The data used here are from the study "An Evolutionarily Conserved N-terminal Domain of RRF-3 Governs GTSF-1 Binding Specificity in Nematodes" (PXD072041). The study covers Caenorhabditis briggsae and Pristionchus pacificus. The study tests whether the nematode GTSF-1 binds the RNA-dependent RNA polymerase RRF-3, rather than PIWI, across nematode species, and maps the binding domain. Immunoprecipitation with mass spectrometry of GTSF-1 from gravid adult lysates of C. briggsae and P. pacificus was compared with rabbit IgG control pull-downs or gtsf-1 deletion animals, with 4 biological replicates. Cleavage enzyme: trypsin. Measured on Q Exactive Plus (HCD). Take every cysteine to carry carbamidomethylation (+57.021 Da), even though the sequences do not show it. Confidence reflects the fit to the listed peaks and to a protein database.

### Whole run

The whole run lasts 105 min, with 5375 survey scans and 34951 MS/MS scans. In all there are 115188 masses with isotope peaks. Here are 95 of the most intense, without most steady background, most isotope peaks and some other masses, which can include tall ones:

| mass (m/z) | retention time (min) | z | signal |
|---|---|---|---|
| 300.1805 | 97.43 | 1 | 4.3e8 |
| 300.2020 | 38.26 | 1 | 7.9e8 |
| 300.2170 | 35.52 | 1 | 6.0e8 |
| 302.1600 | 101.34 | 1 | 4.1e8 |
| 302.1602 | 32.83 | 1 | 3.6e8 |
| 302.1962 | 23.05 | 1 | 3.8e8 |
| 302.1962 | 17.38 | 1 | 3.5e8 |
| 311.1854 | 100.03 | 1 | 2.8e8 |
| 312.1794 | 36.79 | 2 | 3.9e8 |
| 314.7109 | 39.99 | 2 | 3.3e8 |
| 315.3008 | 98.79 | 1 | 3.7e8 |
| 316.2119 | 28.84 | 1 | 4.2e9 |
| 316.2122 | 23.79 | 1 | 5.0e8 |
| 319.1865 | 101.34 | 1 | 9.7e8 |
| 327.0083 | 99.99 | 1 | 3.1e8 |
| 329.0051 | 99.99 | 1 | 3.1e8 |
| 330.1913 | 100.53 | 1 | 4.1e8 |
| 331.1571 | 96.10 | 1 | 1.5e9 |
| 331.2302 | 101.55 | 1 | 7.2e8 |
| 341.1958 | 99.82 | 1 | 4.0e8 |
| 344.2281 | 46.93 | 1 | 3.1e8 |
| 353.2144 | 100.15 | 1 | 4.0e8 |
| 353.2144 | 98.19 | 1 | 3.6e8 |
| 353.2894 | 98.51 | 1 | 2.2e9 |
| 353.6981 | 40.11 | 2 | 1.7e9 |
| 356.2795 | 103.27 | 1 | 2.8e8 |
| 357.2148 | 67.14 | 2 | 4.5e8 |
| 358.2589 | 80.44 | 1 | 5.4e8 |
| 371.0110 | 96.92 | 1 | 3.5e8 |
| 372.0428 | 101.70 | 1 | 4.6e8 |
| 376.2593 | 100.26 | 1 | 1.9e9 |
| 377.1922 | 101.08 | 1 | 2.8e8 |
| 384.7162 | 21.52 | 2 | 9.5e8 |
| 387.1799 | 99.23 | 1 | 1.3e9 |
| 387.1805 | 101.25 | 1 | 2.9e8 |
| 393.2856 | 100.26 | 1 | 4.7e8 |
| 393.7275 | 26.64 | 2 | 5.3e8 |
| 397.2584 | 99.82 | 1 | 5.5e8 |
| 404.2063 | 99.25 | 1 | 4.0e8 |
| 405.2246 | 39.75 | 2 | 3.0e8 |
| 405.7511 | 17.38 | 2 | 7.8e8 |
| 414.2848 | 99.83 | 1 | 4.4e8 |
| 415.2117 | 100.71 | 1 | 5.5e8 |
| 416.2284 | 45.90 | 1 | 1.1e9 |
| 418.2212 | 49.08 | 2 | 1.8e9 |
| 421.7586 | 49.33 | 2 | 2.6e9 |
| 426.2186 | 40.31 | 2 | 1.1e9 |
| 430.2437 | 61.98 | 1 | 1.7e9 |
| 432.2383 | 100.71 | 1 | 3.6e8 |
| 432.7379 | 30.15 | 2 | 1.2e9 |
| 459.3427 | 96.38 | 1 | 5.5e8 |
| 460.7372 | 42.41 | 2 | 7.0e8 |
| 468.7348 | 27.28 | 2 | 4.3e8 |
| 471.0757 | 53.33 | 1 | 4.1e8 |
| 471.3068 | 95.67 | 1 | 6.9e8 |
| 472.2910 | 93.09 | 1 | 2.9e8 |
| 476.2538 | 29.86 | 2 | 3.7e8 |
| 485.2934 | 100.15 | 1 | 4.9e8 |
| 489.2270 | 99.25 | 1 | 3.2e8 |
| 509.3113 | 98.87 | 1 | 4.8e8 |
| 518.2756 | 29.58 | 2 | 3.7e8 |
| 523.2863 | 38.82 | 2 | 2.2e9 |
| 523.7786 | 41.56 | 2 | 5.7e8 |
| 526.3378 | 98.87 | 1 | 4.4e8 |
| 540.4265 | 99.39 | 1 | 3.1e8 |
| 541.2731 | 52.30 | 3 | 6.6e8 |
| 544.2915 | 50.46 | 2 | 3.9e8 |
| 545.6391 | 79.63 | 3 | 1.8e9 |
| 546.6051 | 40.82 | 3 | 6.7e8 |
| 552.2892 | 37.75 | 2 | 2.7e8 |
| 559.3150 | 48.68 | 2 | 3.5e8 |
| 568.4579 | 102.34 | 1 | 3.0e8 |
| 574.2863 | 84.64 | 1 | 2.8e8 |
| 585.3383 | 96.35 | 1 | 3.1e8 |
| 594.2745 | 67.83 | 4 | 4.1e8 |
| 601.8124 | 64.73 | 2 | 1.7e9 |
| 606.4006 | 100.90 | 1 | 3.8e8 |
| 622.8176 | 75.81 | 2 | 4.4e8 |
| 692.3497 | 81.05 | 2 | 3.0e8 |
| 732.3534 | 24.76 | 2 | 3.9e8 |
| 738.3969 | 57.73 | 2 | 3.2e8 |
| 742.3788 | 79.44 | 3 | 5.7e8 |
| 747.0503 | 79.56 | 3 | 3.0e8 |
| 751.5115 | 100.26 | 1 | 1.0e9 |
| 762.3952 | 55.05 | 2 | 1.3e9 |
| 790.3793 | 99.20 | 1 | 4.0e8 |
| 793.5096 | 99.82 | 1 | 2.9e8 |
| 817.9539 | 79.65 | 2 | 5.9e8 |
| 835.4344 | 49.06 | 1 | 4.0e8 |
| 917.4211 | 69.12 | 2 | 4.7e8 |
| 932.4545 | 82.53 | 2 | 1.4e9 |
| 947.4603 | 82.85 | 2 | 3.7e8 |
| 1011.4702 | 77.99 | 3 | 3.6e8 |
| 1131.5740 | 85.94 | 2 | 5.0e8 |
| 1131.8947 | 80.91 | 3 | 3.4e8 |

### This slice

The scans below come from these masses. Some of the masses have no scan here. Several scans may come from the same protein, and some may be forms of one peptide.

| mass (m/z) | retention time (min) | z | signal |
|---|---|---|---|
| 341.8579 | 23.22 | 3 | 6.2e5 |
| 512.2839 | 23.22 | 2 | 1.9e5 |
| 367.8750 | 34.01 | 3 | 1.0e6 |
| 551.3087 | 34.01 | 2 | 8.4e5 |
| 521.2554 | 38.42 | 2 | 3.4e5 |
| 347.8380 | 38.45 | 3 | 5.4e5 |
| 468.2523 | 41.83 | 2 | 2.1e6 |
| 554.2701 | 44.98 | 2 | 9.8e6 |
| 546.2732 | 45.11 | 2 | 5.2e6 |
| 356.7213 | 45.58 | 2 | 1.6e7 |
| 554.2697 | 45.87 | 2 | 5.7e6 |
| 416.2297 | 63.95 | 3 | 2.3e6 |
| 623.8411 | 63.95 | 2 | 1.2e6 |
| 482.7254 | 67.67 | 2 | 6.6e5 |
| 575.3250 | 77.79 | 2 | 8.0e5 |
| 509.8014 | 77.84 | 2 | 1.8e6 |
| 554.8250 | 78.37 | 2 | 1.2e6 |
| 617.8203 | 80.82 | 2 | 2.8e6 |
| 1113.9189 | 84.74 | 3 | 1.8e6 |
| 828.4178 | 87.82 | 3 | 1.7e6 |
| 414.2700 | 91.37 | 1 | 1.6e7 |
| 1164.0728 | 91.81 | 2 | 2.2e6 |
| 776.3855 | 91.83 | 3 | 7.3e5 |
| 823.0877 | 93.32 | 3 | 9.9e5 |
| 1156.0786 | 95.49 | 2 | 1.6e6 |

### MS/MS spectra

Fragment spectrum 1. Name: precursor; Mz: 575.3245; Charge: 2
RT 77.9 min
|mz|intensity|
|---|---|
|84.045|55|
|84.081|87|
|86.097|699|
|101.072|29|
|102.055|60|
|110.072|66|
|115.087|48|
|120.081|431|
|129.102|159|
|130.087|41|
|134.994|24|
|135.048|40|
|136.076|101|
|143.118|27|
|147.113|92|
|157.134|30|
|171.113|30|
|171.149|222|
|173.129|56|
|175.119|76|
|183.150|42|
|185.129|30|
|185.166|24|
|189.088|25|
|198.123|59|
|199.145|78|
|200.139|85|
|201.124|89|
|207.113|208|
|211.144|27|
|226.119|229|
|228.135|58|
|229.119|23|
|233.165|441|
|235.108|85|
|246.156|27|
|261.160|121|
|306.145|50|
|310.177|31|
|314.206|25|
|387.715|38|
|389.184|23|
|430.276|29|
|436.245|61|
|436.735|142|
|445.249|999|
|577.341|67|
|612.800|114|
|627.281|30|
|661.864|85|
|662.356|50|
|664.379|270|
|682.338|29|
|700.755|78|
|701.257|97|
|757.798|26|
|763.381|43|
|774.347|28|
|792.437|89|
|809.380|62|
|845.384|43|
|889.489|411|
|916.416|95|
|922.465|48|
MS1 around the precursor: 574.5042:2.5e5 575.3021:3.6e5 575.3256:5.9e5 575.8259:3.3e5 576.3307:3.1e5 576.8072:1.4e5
Match: FIPQSFAIAR
Chance of being right: 95%
Not ruled out: none
From: Gst-8 (WBGene00099365, A0A454Y0H5, Pristionchus pacificus)
Marked peaks: 84.045 -> imm(Q-17), 86.097 -> imm(L/I), 101.072 -> imm(Q), 120.081 -> imm(F), 157.134 -> AI-28 internal, 175.119 -> y1, 183.150 -> IP-28 internal, 185.129 -> AI internal, 198.123 -> PQ-28 internal, 207.113 -> SF-28 internal, 211.144 -> IP internal, 226.119 -> PQ internal, 233.165 -> a2, 235.108 -> SF internal, 246.156 -> y2, 261.160 -> b2, 306.145 -> SFA internal, 387.715 -> y7-18^2, 430.276 -> y4, 436.245 -> y8-18^2, 436.735 -> y8-17^2, 445.249 -> y8^2, 577.341 -> y5, 664.379 -> y6, 792.437 -> y7, 889.489 -> y8

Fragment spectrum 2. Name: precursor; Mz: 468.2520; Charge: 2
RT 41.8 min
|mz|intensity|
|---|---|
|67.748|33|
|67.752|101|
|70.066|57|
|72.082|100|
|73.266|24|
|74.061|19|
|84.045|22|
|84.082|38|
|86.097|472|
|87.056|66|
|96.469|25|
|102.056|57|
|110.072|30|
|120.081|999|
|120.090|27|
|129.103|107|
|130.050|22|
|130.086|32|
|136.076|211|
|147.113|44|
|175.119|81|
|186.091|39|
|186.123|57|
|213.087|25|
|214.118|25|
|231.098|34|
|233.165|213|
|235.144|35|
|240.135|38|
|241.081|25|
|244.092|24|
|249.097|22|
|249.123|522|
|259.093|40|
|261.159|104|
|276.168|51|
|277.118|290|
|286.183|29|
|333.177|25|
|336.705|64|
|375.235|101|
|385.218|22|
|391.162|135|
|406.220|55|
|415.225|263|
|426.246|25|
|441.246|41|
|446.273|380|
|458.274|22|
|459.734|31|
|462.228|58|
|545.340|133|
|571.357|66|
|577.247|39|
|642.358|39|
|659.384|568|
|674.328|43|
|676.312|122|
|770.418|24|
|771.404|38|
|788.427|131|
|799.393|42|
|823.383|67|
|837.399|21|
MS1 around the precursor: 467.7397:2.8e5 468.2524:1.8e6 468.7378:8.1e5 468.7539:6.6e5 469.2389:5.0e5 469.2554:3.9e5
Match: FENVAVTR
Chance of being right: 99%
Not ruled out: none
From: Gst-8 (WBGene00099365, A0A454Y0H5, Pristionchus pacificus)
Marked peaks: 72.082 -> imm(V), 74.061 -> imm(T), 84.045 -> imm(E-18), 87.056 -> imm(N), 102.056 -> imm(E), 120.081 -> imm(F), 175.119 -> y1, 186.123 -> NV-28 internal, 214.118 -> NV internal, 244.092 -> EN internal, 249.123 -> a2, 276.168 -> y2, 277.118 -> b2, 375.235 -> y3, 391.162 -> b3, 446.273 -> y4, 459.734 -> prec-17^2, 545.340 -> y5, 642.358 -> y6-17, 659.384 -> y6, 770.418 -> y7-18, 771.404 -> y7-17, 788.427 -> y7

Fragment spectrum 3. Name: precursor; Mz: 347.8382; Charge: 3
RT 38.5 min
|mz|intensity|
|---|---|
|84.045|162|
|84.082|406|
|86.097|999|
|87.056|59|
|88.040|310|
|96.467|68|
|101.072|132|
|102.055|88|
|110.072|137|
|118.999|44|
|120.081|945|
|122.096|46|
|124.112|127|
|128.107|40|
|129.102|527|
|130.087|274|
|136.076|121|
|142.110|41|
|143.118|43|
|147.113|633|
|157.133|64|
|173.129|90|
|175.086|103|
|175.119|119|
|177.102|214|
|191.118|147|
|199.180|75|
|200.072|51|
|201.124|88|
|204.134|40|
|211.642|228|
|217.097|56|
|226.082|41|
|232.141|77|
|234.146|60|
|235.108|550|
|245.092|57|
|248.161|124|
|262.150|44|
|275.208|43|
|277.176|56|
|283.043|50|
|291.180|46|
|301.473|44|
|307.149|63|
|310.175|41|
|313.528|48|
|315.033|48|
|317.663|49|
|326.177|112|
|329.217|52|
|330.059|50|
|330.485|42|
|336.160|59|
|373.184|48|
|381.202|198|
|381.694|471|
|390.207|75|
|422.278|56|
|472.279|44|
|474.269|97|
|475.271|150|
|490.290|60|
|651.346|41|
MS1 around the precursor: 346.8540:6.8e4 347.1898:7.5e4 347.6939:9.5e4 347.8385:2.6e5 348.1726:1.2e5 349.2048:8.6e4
Match: DFQNDFKK
Chance of being right: 98%
Not ruled out: none
From: Gst-8 (WBGene00099365, A0A454Y0H5, Pristionchus pacificus)
Marked peaks: 84.045 -> imm(Q-17), 84.082 -> imm(K-17), 87.056 -> imm(N), 88.040 -> a1, 101.072 -> imm(Q), 120.081 -> imm(F), 129.102 -> y1-18, 130.087 -> y1-17, 147.113 -> y1, 211.642 -> y3^2, 235.108 -> a2, 245.092 -> b2-18, 275.208 -> y2, 317.663 -> y5-17^2, 326.177 -> y5^2, 381.202 -> y6-18^2, 381.694 -> y6-17^2, 390.207 -> y6^2, 422.278 -> y3, 651.346 -> y5

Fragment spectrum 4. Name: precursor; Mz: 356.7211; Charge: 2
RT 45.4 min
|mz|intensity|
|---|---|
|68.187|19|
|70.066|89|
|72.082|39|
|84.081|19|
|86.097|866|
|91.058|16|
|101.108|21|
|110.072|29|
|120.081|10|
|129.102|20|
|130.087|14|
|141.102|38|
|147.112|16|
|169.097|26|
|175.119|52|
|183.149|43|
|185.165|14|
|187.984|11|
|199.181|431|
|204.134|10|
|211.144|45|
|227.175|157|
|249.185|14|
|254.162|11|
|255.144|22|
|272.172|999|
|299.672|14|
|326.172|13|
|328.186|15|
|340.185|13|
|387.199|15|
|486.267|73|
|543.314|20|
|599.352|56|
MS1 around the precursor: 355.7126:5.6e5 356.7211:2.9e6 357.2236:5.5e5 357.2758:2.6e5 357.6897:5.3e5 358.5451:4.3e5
Match: ILNAPGK
Chance of being right: 60%
Not ruled out: none
From: Protein CBR-CDH-3 (cdh-3, A8WM68, Caenorhabditis briggsae), if the peptide is right
Marked peaks: 70.066 -> imm(P), 84.081 -> imm(K-17), 86.097 -> imm(L/I), 101.108 -> imm(K), 129.102 -> y1-18, 130.087 -> y1-17, 141.102 -> AP-28 internal, 147.112 -> y1, 169.097 -> AP internal, 199.181 -> a2, 204.134 -> y2, 227.175 -> b2, 486.267 -> y5, 599.352 -> y6

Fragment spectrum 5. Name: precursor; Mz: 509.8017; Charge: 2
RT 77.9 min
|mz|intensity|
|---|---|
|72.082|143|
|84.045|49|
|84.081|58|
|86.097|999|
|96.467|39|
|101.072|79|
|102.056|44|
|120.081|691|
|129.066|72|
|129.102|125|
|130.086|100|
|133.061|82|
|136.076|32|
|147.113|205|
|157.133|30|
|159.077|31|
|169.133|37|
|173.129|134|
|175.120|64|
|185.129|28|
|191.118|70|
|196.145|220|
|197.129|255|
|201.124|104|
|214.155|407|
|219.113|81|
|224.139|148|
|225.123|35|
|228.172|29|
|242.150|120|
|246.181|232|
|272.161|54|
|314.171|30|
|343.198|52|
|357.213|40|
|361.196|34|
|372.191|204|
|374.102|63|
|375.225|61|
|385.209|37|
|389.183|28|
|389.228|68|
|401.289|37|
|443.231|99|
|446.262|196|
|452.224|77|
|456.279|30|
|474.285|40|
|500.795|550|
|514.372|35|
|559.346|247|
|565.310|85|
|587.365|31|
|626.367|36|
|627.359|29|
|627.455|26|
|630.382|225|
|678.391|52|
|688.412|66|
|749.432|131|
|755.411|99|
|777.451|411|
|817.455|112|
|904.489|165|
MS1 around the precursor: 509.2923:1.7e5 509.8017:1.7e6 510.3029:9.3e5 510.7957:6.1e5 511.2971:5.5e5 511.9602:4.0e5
Match: QIFALAEVK
Chance of being right: 99%
Not ruled out: none
From: Gst-8 (WBGene00099365, A0A454Y0H5, Pristionchus pacificus)
Marked peaks: 72.082 -> imm(V), 84.045 -> imm(E-18), 84.081 -> imm(K-17), 86.097 -> imm(L/I), 101.072 -> a1, 102.056 -> imm(E), 120.081 -> imm(F), 129.102 -> y1-18, 130.086 -> y1-17, 147.113 -> y1, 157.133 -> AL-28 internal, 185.129 -> AL internal, 191.118 -> FA-28 internal, 214.155 -> a2, 219.113 -> FA internal, 224.139 -> b2-18, 225.123 -> b2-17, 228.172 -> y2-18, 242.150 -> b2, 246.181 -> y2, 314.171 -> LAE internal, 357.213 -> y3-18, 372.191 -> b3-17, 375.225 -> y3, 385.209 -> ALAE internal, 389.228 -> y7^2, 443.231 -> b4-17, 446.262 -> y4, 500.795 -> prec-18^2, 559.346 -> y5, 626.367 -> b6-18, 630.382 -> y6, 755.411 -> b7-18, 777.451 -> y7

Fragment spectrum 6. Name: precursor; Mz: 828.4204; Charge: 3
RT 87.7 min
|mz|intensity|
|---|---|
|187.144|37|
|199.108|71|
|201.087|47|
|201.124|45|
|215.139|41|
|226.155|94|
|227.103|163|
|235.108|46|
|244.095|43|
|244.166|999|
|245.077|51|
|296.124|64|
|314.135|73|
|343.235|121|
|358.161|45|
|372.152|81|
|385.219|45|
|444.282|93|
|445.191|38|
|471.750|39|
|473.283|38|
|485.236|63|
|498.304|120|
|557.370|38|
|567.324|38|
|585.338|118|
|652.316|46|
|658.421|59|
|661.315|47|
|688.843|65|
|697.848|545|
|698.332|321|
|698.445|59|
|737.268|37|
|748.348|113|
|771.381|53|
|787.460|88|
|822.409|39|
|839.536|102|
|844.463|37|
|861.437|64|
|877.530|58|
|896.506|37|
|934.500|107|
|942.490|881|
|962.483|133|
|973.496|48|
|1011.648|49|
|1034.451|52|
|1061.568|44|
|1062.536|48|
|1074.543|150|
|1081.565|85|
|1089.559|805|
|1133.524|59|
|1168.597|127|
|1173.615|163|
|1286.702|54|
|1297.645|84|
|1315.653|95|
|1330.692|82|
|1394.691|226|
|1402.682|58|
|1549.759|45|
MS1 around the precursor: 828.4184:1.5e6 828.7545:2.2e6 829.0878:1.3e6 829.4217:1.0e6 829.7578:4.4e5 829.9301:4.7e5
Match: REVLSLEDFPESFM[Oxidation]ETITVPK
Chance of being right: 99%
Not ruled out: none
From: Vit-6 (WBGene00278499, A0A2A6BXK3, Pristionchus pacificus)
Marked peaks: 187.144 -> TI-28 internal, 199.108 -> PE-28 internal, 201.124 -> LS internal, 215.139 -> TI internal, 226.155 -> y2-18, 227.103 -> PE internal, 235.108 -> SF internal, 244.166 -> y2, 245.077 -> ED internal, 296.124 -> PES-18 internal, 314.135 -> PES internal, 343.235 -> y3, 358.161 -> LED internal, 385.219 -> b3, 444.282 -> y4, 445.191 -> SLED internal, 471.750 -> b8^2, 498.304 -> b4, 557.370 -> y5, 567.324 -> b5-18, 585.338 -> b5, 658.421 -> y6, 688.843 -> y12-18^2, 697.848 -> y12^2, 771.381 -> y13^2, 787.460 -> y7, 822.409 -> prec-18^3, 934.500 -> y8, 942.490 -> b8, 1061.568 -> a9, 1081.565 -> y9, 1089.559 -> b9, 1168.597 -> y10, 1297.645 -> y11, 1315.653 -> b11, 1330.692 -> y12-64, 1394.691 -> y12, 1402.682 -> b12, 1549.759 -> b13

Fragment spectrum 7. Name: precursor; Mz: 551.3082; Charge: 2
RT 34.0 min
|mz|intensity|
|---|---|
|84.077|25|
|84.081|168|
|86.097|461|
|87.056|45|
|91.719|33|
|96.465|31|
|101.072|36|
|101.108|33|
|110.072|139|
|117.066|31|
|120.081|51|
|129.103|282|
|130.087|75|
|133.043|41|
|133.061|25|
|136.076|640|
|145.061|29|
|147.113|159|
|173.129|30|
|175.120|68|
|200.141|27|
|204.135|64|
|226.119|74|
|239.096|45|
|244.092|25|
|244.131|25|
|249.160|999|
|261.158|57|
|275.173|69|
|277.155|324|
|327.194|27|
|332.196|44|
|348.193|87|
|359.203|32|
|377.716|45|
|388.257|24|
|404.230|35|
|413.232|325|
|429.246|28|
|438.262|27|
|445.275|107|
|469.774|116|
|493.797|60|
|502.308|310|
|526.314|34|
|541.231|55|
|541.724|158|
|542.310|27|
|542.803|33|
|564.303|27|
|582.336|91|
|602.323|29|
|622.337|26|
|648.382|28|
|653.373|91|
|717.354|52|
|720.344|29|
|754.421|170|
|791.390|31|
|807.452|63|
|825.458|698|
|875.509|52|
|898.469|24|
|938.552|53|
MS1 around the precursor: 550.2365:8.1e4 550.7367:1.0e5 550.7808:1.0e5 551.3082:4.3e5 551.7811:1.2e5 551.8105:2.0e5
Match: YIATAHGLAGK
Chance of being right: 99%
Not ruled out: none
From: Gst-8 (WBGene00099365, A0A454Y0H5, Pristionchus pacificus)
Marked peaks: 84.081 -> imm(K-17), 86.097 -> imm(L/I), 101.108 -> imm(K), 110.072 -> imm(H), 129.103 -> y1-18, 130.087 -> y1-17, 136.076 -> imm(Y), 147.113 -> y1, 204.135 -> y2, 226.119 -> ATA-18 internal, 244.131 -> ATA internal, 249.160 -> a2, 275.173 -> y3, 277.155 -> b2, 327.194 -> y7^2, 348.193 -> b3, 377.716 -> y8^2, 388.257 -> y4, 404.230 -> y9-18^2, 413.232 -> y9^2, 445.275 -> y5, 469.774 -> y10^2, 542.310 -> prec-18^2, 542.803 -> prec-17^2, 582.336 -> y6, 653.373 -> y7, 754.421 -> y8, 807.452 -> y9-18, 825.458 -> y9, 898.469 -> b9, 938.552 -> y10

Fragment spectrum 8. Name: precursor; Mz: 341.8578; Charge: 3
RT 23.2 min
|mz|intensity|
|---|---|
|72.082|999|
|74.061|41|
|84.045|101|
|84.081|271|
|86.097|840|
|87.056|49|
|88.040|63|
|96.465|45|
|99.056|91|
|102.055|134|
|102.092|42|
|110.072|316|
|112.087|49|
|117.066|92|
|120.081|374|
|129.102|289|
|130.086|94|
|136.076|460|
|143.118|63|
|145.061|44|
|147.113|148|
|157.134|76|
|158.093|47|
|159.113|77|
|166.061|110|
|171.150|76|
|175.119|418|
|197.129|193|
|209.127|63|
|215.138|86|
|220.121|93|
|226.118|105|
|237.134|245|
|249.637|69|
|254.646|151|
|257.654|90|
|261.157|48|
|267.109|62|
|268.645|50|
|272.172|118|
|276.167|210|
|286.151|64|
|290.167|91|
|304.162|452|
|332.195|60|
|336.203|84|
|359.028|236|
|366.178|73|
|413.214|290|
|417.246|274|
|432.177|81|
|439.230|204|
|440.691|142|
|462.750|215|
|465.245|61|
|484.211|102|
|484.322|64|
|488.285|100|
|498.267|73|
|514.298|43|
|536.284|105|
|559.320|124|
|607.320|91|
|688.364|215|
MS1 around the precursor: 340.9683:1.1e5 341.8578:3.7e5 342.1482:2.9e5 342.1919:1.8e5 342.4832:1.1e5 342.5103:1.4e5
Match: VVHEAAIER
Chance of being right: 99%
Not ruled out: none
From: Methionine aminopeptidase (WBGene00096814, A0A2A6CB80, Pristionchus pacificus)
Marked peaks: 72.082 -> imm(V), 84.045 -> imm(E-18), 86.097 -> imm(L/I), 102.055 -> imm(E), 110.072 -> imm(H), 112.087 -> imm(R-17), 158.093 -> y1-17, 171.150 -> a2, 175.119 -> y1, 209.127 -> y3^2, 237.134 -> VH internal, 267.109 -> HE internal, 268.645 -> b5^2, 286.151 -> y2-18, 304.162 -> y2, 336.203 -> b3, 366.178 -> VHE internal, 413.214 -> y7^2, 417.246 -> y3, 462.750 -> y8^2, 465.245 -> b4, 488.285 -> y4, 536.284 -> b5, 559.320 -> y5, 607.320 -> b6, 688.364 -> y6

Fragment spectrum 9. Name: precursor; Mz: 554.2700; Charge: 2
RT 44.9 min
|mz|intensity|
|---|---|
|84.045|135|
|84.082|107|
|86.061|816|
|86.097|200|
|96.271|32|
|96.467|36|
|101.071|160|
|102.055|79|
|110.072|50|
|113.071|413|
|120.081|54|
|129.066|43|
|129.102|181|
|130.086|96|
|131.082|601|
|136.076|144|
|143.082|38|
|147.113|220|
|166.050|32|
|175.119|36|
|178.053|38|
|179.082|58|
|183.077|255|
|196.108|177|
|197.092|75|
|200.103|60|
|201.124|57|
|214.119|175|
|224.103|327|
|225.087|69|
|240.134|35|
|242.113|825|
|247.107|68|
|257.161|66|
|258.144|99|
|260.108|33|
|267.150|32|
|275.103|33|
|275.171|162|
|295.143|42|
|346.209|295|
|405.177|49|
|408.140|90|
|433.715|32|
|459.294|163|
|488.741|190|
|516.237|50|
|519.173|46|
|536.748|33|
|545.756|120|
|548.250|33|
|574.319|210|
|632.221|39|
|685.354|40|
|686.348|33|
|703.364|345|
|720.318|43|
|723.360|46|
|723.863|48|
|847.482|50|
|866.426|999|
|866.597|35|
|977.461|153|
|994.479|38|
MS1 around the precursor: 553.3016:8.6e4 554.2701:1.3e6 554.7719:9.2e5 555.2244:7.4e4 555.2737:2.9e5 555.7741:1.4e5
Match: KEM[Oxidation]EDIAQK
Chance of being right: 99%
Not ruled out: none
From: Peptidase S1 domain-containing protein (WBGene00273054, A0A8R1UQP8, Pristionchus pacificus)
Marked peaks: 84.045 -> imm(E-18), 84.082 -> imm(K-17), 86.097 -> imm(L/I), 101.071 -> imm(Q), 102.055 -> imm(E), 129.102 -> y1-18, 130.086 -> y1-17, 147.113 -> y1, 240.134 -> b2-18, 257.161 -> y2-18, 258.144 -> b2, 275.171 -> y2, 346.209 -> y3, 405.177 -> b3, 459.294 -> y4, 545.756 -> prec-17^2, 574.319 -> y5, 632.221 -> b5-17, 685.354 -> y6-18, 703.364 -> y6

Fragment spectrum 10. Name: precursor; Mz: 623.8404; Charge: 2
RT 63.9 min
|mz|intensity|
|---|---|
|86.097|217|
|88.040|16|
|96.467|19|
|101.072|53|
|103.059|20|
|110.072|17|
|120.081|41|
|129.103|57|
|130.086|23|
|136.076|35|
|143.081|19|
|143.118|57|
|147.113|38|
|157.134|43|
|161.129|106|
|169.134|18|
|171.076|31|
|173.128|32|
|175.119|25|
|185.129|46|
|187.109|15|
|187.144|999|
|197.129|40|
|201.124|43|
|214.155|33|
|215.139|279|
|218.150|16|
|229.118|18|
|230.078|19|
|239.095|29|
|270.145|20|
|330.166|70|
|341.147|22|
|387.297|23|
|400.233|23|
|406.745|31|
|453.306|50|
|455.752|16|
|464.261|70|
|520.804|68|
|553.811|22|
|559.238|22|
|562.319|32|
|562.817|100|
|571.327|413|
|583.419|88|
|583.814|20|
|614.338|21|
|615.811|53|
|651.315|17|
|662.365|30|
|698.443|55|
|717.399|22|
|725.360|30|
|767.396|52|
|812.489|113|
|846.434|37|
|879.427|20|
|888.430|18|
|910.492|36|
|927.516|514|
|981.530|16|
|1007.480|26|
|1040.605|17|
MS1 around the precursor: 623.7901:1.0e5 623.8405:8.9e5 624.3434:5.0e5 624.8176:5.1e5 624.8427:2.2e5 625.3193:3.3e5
Match: ISSIEVATPMAK
Chance of being right: 90%
Not ruled out: none
From: Dynein light intermediate chain (WBGene00101503, A0A2A6CC11, Pristionchus pacificus)
Marked peaks: 86.097 -> imm(L/I), 129.103 -> y1-18, 130.086 -> y1-17, 147.113 -> y1, 173.128 -> a2, 201.124 -> b2, 218.150 -> y2, 270.145 -> b3-18, 717.399 -> y7, 846.434 -> y8

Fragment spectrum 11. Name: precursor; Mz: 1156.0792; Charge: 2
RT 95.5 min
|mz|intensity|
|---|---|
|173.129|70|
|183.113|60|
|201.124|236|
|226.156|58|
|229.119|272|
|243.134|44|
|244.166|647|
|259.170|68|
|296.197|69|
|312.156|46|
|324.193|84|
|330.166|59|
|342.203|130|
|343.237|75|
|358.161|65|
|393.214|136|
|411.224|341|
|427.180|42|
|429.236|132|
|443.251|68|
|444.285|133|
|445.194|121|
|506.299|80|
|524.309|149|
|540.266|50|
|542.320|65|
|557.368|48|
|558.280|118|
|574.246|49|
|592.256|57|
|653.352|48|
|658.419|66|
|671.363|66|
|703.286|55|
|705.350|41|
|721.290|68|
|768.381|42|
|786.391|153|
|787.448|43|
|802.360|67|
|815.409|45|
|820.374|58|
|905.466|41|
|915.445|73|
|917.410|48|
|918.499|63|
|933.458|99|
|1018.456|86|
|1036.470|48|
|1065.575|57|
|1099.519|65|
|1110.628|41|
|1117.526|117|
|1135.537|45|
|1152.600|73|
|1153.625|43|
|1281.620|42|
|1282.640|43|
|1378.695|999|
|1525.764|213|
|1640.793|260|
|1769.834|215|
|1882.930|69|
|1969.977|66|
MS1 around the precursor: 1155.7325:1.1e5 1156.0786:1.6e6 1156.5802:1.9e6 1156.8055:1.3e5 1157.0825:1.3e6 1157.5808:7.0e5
Against scan 6, the neutral mass is about 172.10 Da lighter. Shared peaks include that scan's y2, y3, y4, y5 and y6.
Match: EVLSLEDFPESFMETITVPK
Chance of being right: 99%
Not ruled out: none
From: Vit-6 (WBGene00278499, A0A2A6BXK3, Pristionchus pacificus)
Marked peaks: 201.124 -> a2, 226.156 -> y2-18, 229.119 -> b2, 243.134 -> LE internal, 244.166 -> y2, 312.156 -> SLE-18 internal, 324.193 -> b3-18, 330.166 -> SLE internal, 342.203 -> b3, 343.237 -> y3, 358.161 -> LED internal, 411.224 -> b4-18, 429.236 -> b4, 443.251 -> LSLE internal, 444.285 -> y4, 445.194 -> SLED internal, 524.309 -> b5-18, 542.320 -> b5, 557.368 -> y5, 653.352 -> b6-18, 658.419 -> y6, 671.363 -> b6, 721.290 -> PESFME internal, 768.381 -> b7-18, 786.391 -> b7, 905.466 -> a8, 915.445 -> b8-18, 918.499 -> y8, 933.458 -> b8, 1065.575 -> y9, 1152.600 -> y10, 1378.695 -> y12, 1525.764 -> y13, 1640.793 -> y14, 1769.834 -> y15, 1882.930 -> y16

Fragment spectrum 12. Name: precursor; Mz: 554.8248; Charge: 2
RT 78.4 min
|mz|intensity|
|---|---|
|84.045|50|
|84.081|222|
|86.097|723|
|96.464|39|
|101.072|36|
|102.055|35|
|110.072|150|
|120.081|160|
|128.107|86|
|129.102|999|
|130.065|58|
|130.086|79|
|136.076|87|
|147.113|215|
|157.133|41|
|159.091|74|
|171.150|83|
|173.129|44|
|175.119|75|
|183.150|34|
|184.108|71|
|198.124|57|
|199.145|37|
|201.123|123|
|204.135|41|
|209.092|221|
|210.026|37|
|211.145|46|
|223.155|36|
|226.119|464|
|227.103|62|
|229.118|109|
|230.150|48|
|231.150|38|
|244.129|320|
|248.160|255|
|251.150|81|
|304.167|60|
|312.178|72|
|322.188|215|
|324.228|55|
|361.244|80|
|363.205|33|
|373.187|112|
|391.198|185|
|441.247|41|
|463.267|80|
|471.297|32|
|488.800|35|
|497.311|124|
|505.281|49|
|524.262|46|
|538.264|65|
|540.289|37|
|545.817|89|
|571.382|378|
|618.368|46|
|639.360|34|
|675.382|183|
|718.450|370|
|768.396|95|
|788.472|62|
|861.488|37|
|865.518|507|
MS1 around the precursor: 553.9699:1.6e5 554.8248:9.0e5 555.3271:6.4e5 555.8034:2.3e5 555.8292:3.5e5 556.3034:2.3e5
Match: DKFFPLITK
Chance of being right: 99%
Not ruled out: none
From: Gst-8 (WBGene00099365, A0A454Y0H5, Pristionchus pacificus)
Marked peaks: 84.081 -> imm(K-17), 86.097 -> imm(L/I), 120.081 -> imm(F), 129.102 -> y1-18, 130.086 -> y1-17, 147.113 -> y1, 183.150 -> PL-28 internal, 211.145 -> PL internal, 226.119 -> b2-18, 227.103 -> b2-17, 230.150 -> y2-18, 244.129 -> b2, 248.160 -> y2, 324.228 -> PLI internal, 361.244 -> y3, 363.205 -> a3, 373.187 -> b3-18, 391.198 -> b3, 471.297 -> FPLI internal, 488.800 -> y8-17^2, 497.311 -> y8^2, 505.281 -> FFPL internal, 538.264 -> b4, 545.817 -> prec-18^2, 571.382 -> y5, 718.450 -> y6, 861.488 -> b7, 865.518 -> y7

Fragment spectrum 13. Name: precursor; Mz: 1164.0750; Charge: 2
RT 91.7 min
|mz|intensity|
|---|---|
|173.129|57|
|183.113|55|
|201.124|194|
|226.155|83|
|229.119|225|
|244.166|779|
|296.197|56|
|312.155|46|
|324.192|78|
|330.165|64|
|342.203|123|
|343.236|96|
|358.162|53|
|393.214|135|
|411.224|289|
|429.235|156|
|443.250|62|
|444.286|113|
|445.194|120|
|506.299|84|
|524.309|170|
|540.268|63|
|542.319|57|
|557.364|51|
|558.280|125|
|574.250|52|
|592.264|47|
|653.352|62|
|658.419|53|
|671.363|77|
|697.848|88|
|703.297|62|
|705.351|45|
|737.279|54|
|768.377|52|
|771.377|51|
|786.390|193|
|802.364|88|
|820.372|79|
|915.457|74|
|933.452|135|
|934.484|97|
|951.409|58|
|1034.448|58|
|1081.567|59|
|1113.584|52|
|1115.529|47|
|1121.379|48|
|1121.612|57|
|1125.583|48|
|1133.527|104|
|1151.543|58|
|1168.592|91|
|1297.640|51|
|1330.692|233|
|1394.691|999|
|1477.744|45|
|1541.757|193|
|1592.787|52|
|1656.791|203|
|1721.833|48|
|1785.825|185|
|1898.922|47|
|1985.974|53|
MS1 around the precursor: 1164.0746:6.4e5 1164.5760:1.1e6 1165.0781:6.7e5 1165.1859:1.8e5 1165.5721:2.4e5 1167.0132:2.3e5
Against scan 11, the neutral mass is about 15.99 Da heavier. Shared peaks include scan 11's b6, b7, b8, y2, y3, y4, y5 and y6. Moved by the same mass: scan 11's y8 to 934.484, y9 to 1081.567, y10 to 1168.592, y12 to 1394.691, y13 to 1541.757.
Match: EVLSLEDFPESFM[Oxidation]ETITVPK
Chance of being right: 99%
Not ruled out: none
From: Vit-6 (WBGene00278499, A0A2A6BXK3, Pristionchus pacificus)
Marked peaks: 201.124 -> a2, 226.155 -> y2-18, 229.119 -> b2, 244.166 -> y2, 312.155 -> SLE-18 internal, 324.192 -> b3-18, 330.165 -> SLE internal, 342.203 -> b3, 343.236 -> y3, 358.162 -> LED internal, 411.224 -> b4-18, 429.235 -> b4, 443.250 -> LSLE internal, 444.286 -> y4, 445.194 -> SLED internal, 524.309 -> b5-18, 542.319 -> b5, 557.364 -> y5, 653.352 -> b6-18, 658.419 -> y6, 671.363 -> b6, 697.848 -> y12^2, 737.279 -> PESFM[Oxidation]E internal, 768.377 -> b7-18, 771.377 -> y13^2, 786.390 -> b7, 820.372 -> y14-17^2, 915.457 -> b8-18, 933.452 -> b8, 934.484 -> y8, 1081.567 -> y9, 1168.592 -> y10, 1297.640 -> y11, 1330.692 -> y12-64, 1394.691 -> y12, 1541.757 -> y13, 1592.787 -> y14-64, 1656.791 -> y14, 1721.833 -> y15-64, 1785.825 -> y15, 1898.922 -> y16

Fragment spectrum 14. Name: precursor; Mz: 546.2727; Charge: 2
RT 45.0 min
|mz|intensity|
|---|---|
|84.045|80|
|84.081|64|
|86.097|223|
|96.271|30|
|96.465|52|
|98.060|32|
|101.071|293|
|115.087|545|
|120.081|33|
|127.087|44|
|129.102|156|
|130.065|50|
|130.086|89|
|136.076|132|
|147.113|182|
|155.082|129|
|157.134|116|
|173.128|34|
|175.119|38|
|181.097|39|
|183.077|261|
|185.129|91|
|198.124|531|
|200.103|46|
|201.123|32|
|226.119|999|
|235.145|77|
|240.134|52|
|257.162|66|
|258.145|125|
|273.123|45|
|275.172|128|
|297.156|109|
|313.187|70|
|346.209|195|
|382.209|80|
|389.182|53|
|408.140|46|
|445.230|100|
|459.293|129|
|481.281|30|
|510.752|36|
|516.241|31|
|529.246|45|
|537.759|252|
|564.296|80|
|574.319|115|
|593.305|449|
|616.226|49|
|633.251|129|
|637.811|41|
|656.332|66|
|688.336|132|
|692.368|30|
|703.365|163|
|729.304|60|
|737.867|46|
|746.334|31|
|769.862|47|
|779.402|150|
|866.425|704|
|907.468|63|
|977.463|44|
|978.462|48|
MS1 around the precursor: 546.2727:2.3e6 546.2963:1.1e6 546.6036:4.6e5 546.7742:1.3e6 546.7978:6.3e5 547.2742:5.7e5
Relative to scan 9, the neutral mass is about 15.99 Da lighter. The peaks in common include scan 9's b2, y1, y2, y3, y4, y5 and y6. Moved by the same mass: scan 9's b3 to 389.182.
Match: KEMEDIAQK
Chance of being right: 99%
Not ruled out: none
From: Peptidase S1 domain-containing protein (WBGene00273054, A0A8R1UQP8, Pristionchus pacificus)
Marked peaks: 84.045 -> imm(E-18), 84.081 -> imm(K-17), 86.097 -> imm(L/I), 101.071 -> imm(Q), 129.102 -> y1-18, 130.086 -> y1-17, 147.113 -> y1, 240.134 -> b2-18, 257.162 -> y2-18, 258.145 -> b2, 275.172 -> y2, 313.187 -> IAQ internal, 346.209 -> y3, 389.182 -> b3, 459.293 -> y4, 537.759 -> prec-17^2, 574.319 -> y5, 616.226 -> b5-17, 633.251 -> b5, 703.365 -> y6, 729.304 -> b6-17, 746.334 -> b6

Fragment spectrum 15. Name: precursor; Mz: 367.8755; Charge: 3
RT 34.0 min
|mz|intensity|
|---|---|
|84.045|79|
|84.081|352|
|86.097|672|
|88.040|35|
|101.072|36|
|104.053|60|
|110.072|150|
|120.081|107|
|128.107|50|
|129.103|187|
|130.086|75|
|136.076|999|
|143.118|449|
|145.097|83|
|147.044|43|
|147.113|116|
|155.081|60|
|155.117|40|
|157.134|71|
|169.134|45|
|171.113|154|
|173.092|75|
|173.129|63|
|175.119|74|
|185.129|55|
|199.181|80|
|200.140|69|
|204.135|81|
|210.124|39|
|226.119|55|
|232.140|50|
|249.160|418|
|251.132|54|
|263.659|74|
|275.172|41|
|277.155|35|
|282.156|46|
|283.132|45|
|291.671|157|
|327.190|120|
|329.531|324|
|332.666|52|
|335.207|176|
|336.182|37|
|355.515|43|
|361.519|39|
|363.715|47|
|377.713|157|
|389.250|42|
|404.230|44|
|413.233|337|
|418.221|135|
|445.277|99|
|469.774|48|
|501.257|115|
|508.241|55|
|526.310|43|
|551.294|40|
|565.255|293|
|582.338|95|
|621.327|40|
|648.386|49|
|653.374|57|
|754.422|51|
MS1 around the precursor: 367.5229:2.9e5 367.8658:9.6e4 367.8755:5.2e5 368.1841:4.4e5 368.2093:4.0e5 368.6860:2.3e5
The same neutral mass as scan 7, in a different charge state and at about the same time. Shared peaks include scan 7's y5, y6, y7, y7^2, y8, y8^2, y9^2 and y10^2.
Match: YIATAHGLAGK
Chance of being right: 99%
Not ruled out: none
From: Gst-8 (WBGene00099365, A0A454Y0H5, Pristionchus pacificus)
Marked peaks: 84.081 -> imm(K-17), 86.097 -> imm(L/I), 110.072 -> imm(H), 129.103 -> y1-18, 130.086 -> y1-17, 136.076 -> imm(Y), 143.118 -> GL-28 internal, 145.097 -> AT-28 internal, 147.113 -> y1, 155.081 -> AT-18 internal, 157.134 -> IA-28 internal, 171.113 -> GL internal, 173.092 -> AT internal, 185.129 -> IA internal, 204.135 -> y2, 249.160 -> a2, 275.172 -> y3, 277.155 -> b2, 291.671 -> y6^2, 327.190 -> y7^2, 377.713 -> y8^2, 404.230 -> y9-18^2, 413.233 -> y9^2, 445.277 -> y5, 469.774 -> y10^2, 582.338 -> y6, 653.374 -> y7, 754.422 -> y8

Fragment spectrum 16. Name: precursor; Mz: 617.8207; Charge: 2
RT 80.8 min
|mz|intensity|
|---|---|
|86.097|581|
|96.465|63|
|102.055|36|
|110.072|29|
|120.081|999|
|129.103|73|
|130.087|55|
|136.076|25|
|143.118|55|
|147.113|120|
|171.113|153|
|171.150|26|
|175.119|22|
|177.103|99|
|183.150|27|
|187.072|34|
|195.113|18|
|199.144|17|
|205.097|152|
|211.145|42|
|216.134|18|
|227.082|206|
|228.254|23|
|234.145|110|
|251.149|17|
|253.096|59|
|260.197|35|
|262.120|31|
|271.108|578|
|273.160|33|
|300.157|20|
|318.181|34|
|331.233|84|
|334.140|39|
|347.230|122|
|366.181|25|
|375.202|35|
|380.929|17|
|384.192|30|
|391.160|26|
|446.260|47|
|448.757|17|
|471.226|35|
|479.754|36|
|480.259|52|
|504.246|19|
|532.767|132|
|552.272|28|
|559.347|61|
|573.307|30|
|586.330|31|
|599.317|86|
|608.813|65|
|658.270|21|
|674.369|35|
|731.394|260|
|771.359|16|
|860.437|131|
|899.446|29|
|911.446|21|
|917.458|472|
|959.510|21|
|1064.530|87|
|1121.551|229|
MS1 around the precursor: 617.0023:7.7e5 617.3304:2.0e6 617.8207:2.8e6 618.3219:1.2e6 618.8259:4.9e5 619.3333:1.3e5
Match: LGFGEGDLDALK
Chance of being right: 99%
Not ruled out: none
From: Gst-8 (WBGene00099365, A0A454Y0H5, Pristionchus pacificus)
Marked peaks: 86.097 -> imm(L/I), 102.055 -> imm(E), 120.081 -> imm(F), 129.103 -> y1-18, 130.087 -> y1-17, 143.118 -> a2, 147.113 -> y1, 171.113 -> b2, 177.103 -> GF-28 internal, 187.072 -> GE internal, 205.097 -> GF internal, 260.197 -> y2, 262.120 -> GFG internal, 300.157 -> LDA internal, 318.181 -> b3, 331.233 -> y3, 334.140 -> FGE internal, 375.202 -> b4, 391.160 -> GFGE internal, 446.260 -> y4, 504.246 -> b5, 532.767 -> y10^2, 552.272 -> y11-18^2, 559.347 -> y5, 608.813 -> prec-18^2, 674.369 -> y6, 731.394 -> y7, 860.437 -> y8, 899.446 -> y9-18, 917.458 -> y9, 1064.530 -> y10, 1121.551 -> y11

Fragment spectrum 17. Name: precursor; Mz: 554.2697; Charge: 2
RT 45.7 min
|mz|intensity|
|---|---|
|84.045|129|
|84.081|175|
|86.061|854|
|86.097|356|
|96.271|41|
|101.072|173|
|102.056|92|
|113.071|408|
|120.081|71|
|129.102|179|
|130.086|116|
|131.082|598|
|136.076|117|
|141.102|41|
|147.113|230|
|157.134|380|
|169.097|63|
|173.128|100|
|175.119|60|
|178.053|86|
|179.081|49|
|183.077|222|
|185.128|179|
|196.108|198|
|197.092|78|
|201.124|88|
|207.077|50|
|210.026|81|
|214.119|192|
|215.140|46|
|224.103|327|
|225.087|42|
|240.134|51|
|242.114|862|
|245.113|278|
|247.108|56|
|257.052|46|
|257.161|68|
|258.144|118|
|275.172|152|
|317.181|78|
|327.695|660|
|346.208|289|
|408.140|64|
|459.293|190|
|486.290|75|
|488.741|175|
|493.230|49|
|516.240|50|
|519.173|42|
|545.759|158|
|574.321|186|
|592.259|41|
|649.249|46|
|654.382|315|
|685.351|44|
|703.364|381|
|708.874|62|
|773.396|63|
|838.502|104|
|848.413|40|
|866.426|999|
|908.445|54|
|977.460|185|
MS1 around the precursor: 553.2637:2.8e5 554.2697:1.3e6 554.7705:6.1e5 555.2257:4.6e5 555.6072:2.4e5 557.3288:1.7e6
Same precursor as scan 9. Shared peaks include scan 9's b2, y1, y2, y3, y4, y5 and y6.
Match: KEM[Oxidation]EDIAQK
Chance of being right: 99%
Not ruled out: none
From: Peptidase S1 domain-containing protein (WBGene00273054, A0A8R1UQP8, Pristionchus pacificus)
Marked peaks: 84.045 -> imm(E-18), 84.081 -> imm(K-17), 86.097 -> imm(L/I), 101.072 -> imm(Q), 102.056 -> imm(E), 129.102 -> y1-18, 130.086 -> y1-17, 147.113 -> y1, 240.134 -> b2-18, 257.161 -> y2-18, 258.144 -> b2, 275.172 -> y2, 346.208 -> y3, 459.293 -> y4, 545.759 -> prec-17^2, 574.321 -> y5, 649.249 -> b5, 685.351 -> y6-18, 703.364 -> y6

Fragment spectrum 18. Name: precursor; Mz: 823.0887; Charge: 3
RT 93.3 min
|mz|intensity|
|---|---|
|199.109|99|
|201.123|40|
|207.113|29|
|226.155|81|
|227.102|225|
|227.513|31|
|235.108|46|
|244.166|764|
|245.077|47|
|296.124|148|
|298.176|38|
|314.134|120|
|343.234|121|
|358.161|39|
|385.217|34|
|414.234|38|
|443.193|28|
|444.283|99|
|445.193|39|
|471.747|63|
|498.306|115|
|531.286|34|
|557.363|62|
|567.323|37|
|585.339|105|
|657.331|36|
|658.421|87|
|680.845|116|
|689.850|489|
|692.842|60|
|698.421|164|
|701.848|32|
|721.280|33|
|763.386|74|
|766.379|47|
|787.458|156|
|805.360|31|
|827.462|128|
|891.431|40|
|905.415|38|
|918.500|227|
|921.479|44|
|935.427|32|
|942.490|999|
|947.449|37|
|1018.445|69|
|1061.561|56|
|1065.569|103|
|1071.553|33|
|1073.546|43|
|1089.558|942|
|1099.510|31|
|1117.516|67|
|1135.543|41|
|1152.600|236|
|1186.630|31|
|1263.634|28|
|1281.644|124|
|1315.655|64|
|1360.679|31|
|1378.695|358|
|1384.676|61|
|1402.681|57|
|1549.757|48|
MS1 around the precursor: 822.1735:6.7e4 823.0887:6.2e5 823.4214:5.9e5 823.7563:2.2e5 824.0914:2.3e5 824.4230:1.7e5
Compared with scan 6, the neutral mass is about 16.00 Da lighter. The peaks in common include scan 6's b12, b13, y2, y3, y4, y5, y6 and y7. Shifted by that mass: scan 6's y8 to 918.500, y9 to 1065.569, y10 to 1152.600, y11 to 1281.644, y12 to 1378.695.
Match: REVLSLEDFPESFMETITVPK
Chance of being right: 99%
Not ruled out: none
From: Vit-6 (WBGene00278499, A0A2A6BXK3, Pristionchus pacificus)
Marked peaks: 199.109 -> PE-28 internal, 201.123 -> LS internal, 207.113 -> SF-28 internal, 226.155 -> y2-18, 227.102 -> PE internal, 235.108 -> SF internal, 244.166 -> y2, 245.077 -> ED internal, 296.124 -> PES-18 internal, 298.176 -> TVP internal, 314.134 -> PES internal, 343.234 -> y3, 358.161 -> LED internal, 385.217 -> b3, 414.234 -> b7^2, 444.283 -> y4, 445.193 -> SLED internal, 471.747 -> b8^2, 498.306 -> b4, 557.363 -> y5, 567.323 -> b5-18, 585.339 -> b5, 658.421 -> y6, 680.845 -> y12-18^2, 689.850 -> y12^2, 692.842 -> b12-18^2, 698.421 -> b6, 701.848 -> b12^2, 763.386 -> y13^2, 766.379 -> b13-18^2, 787.458 -> y7, 827.462 -> b7, 905.415 -> b15^2, 918.500 -> y8, 942.490 -> b8, 1061.561 -> a9, 1065.569 -> y9, 1071.553 -> b9-18, 1089.558 -> b9, 1152.600 -> y10, 1263.634 -> y11-18, 1281.644 -> y11, 1315.655 -> b11, 1360.679 -> y12-18, 1378.695 -> y12, 1384.676 -> b12-18, 1402.681 -> b12, 1549.757 -> b13

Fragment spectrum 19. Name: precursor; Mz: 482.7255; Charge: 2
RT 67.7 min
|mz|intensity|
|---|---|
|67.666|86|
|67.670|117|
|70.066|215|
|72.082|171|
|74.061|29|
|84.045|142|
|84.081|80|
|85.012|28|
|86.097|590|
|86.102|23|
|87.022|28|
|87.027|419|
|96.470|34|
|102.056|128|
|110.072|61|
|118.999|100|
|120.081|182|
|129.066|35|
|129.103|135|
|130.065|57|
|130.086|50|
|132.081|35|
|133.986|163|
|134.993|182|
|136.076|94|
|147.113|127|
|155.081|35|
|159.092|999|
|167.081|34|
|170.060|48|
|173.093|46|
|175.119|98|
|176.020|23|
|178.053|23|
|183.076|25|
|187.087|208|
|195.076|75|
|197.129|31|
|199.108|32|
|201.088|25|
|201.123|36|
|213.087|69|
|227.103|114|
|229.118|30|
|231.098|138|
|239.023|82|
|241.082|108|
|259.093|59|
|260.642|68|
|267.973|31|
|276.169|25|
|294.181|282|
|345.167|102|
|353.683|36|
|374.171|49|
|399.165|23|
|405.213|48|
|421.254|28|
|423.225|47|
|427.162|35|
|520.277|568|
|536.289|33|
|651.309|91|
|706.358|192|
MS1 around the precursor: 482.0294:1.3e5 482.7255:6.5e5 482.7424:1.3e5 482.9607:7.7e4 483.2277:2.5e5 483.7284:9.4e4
Match: EEWPEFK
Chance of being right: 90%
Not ruled out: none
From: Gst-8 (WBGene00099365, A0A454Y0H5, Pristionchus pacificus)
Marked peaks: 70.066 -> imm(P), 84.045 -> imm(E-18), 84.081 -> imm(K-17), 102.056 -> a1, 120.081 -> imm(F), 129.103 -> y1-18, 130.086 -> y1-17, 147.113 -> y1, 159.092 -> imm(W), 199.108 -> PE-28 internal, 227.103 -> PE internal, 231.098 -> a2, 241.082 -> b2-18, 259.093 -> b2, 260.642 -> y4^2, 276.169 -> y2-18, 294.181 -> y2, 345.167 -> y5-17^2, 353.683 -> y5^2, 374.171 -> PEF internal, 405.213 -> y3-18, 423.225 -> y3, 427.162 -> b3-18, 520.277 -> y4, 706.358 -> y5

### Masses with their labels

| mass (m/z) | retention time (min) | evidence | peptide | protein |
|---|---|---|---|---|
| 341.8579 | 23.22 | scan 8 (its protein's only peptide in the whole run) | VVHEAAIER | Methionine aminopeptidase (A0A2A6CB80) (rests on one peptide) |
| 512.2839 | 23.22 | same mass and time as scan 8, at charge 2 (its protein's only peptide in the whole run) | VVHEAAIER | Methionine aminopeptidase (A0A2A6CB80) (rests on one peptide) |
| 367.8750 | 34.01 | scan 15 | YIATAHGLAGK | Gst-8 (A0A454Y0H5) |
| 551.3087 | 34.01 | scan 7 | YIATAHGLAGK | Gst-8 (A0A454Y0H5) |
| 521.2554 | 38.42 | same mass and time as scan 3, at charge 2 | DFQNDFKK | Gst-8 (A0A454Y0H5) |
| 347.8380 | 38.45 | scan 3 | DFQNDFKK | Gst-8 (A0A454Y0H5) |
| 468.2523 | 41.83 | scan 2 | FENVAVTR | Gst-8 (A0A454Y0H5) |
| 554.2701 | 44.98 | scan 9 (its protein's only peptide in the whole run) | KEM[Oxidation]EDIAQK | Peptidase S1 domain-containing protein (A0A8R1UQP8) (rests on one peptide) |
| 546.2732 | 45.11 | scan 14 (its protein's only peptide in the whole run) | KEMEDIAQK | Peptidase S1 domain-containing protein (A0A8R1UQP8) (rests on one peptide) |
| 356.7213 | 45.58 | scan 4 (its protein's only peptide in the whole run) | ILNAPGK (uncertain) | cdh-3, if the peptide is right (rests on one peptide) |
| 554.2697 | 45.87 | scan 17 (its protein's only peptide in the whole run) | KEM[Oxidation]EDIAQK | Peptidase S1 domain-containing protein (A0A8R1UQP8) (rests on one peptide) |
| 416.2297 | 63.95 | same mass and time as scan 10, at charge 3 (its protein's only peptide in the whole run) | ISSIEVATPMAK | Dynein light intermediate chain (A0A2A6CC11) (rests on one peptide) |
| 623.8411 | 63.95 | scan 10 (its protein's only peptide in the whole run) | ISSIEVATPMAK | Dynein light intermediate chain (A0A2A6CC11) (rests on one peptide) |
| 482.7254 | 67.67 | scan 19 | EEWPEFK | Gst-8 (A0A454Y0H5) |
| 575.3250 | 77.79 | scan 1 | FIPQSFAIAR | Gst-8 (A0A454Y0H5) |
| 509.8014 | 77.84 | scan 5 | QIFALAEVK | Gst-8 (A0A454Y0H5) |
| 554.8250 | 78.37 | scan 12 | DKFFPLITK | Gst-8 (A0A454Y0H5) |
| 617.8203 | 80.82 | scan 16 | LGFGEGDLDALK | Gst-8 (A0A454Y0H5) |
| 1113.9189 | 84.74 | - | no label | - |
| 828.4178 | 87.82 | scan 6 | REVLSLEDFPESFM[Oxidation]ETITVPK | Vit-6 (A0A2A6BXK3) |
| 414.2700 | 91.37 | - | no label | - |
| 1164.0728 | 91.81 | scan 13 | EVLSLEDFPESFM[Oxidation]ETITVPK | Vit-6 (A0A2A6BXK3) |
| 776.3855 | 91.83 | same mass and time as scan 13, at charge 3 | EVLSLEDFPESFM[Oxidation]ETITVPK | Vit-6 (A0A2A6BXK3) |
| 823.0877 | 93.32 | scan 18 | REVLSLEDFPESFMETITVPK | Vit-6 (A0A2A6BXK3) |
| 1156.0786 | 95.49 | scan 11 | EVLSLEDFPESFMETITVPK | Vit-6 (A0A2A6BXK3) |

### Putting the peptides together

- Scans 1, 2, 3, 5, 7, 12, 15, 16 and 19: 8 peptides of Gst-8 (WBGene00099365, A0A454Y0H5, Pristionchus pacificus). These scans cover residues 20-43, 60-80, 97-104, 110-121 and 130-138 of its 203 residues.
- Scans 6, 11, 13 and 18: 2 peptides of Vit-6 (WBGene00278499, A0A2A6BXK3, Pristionchus pacificus). These scans cover residues 1695-1715 of its 1720 residues.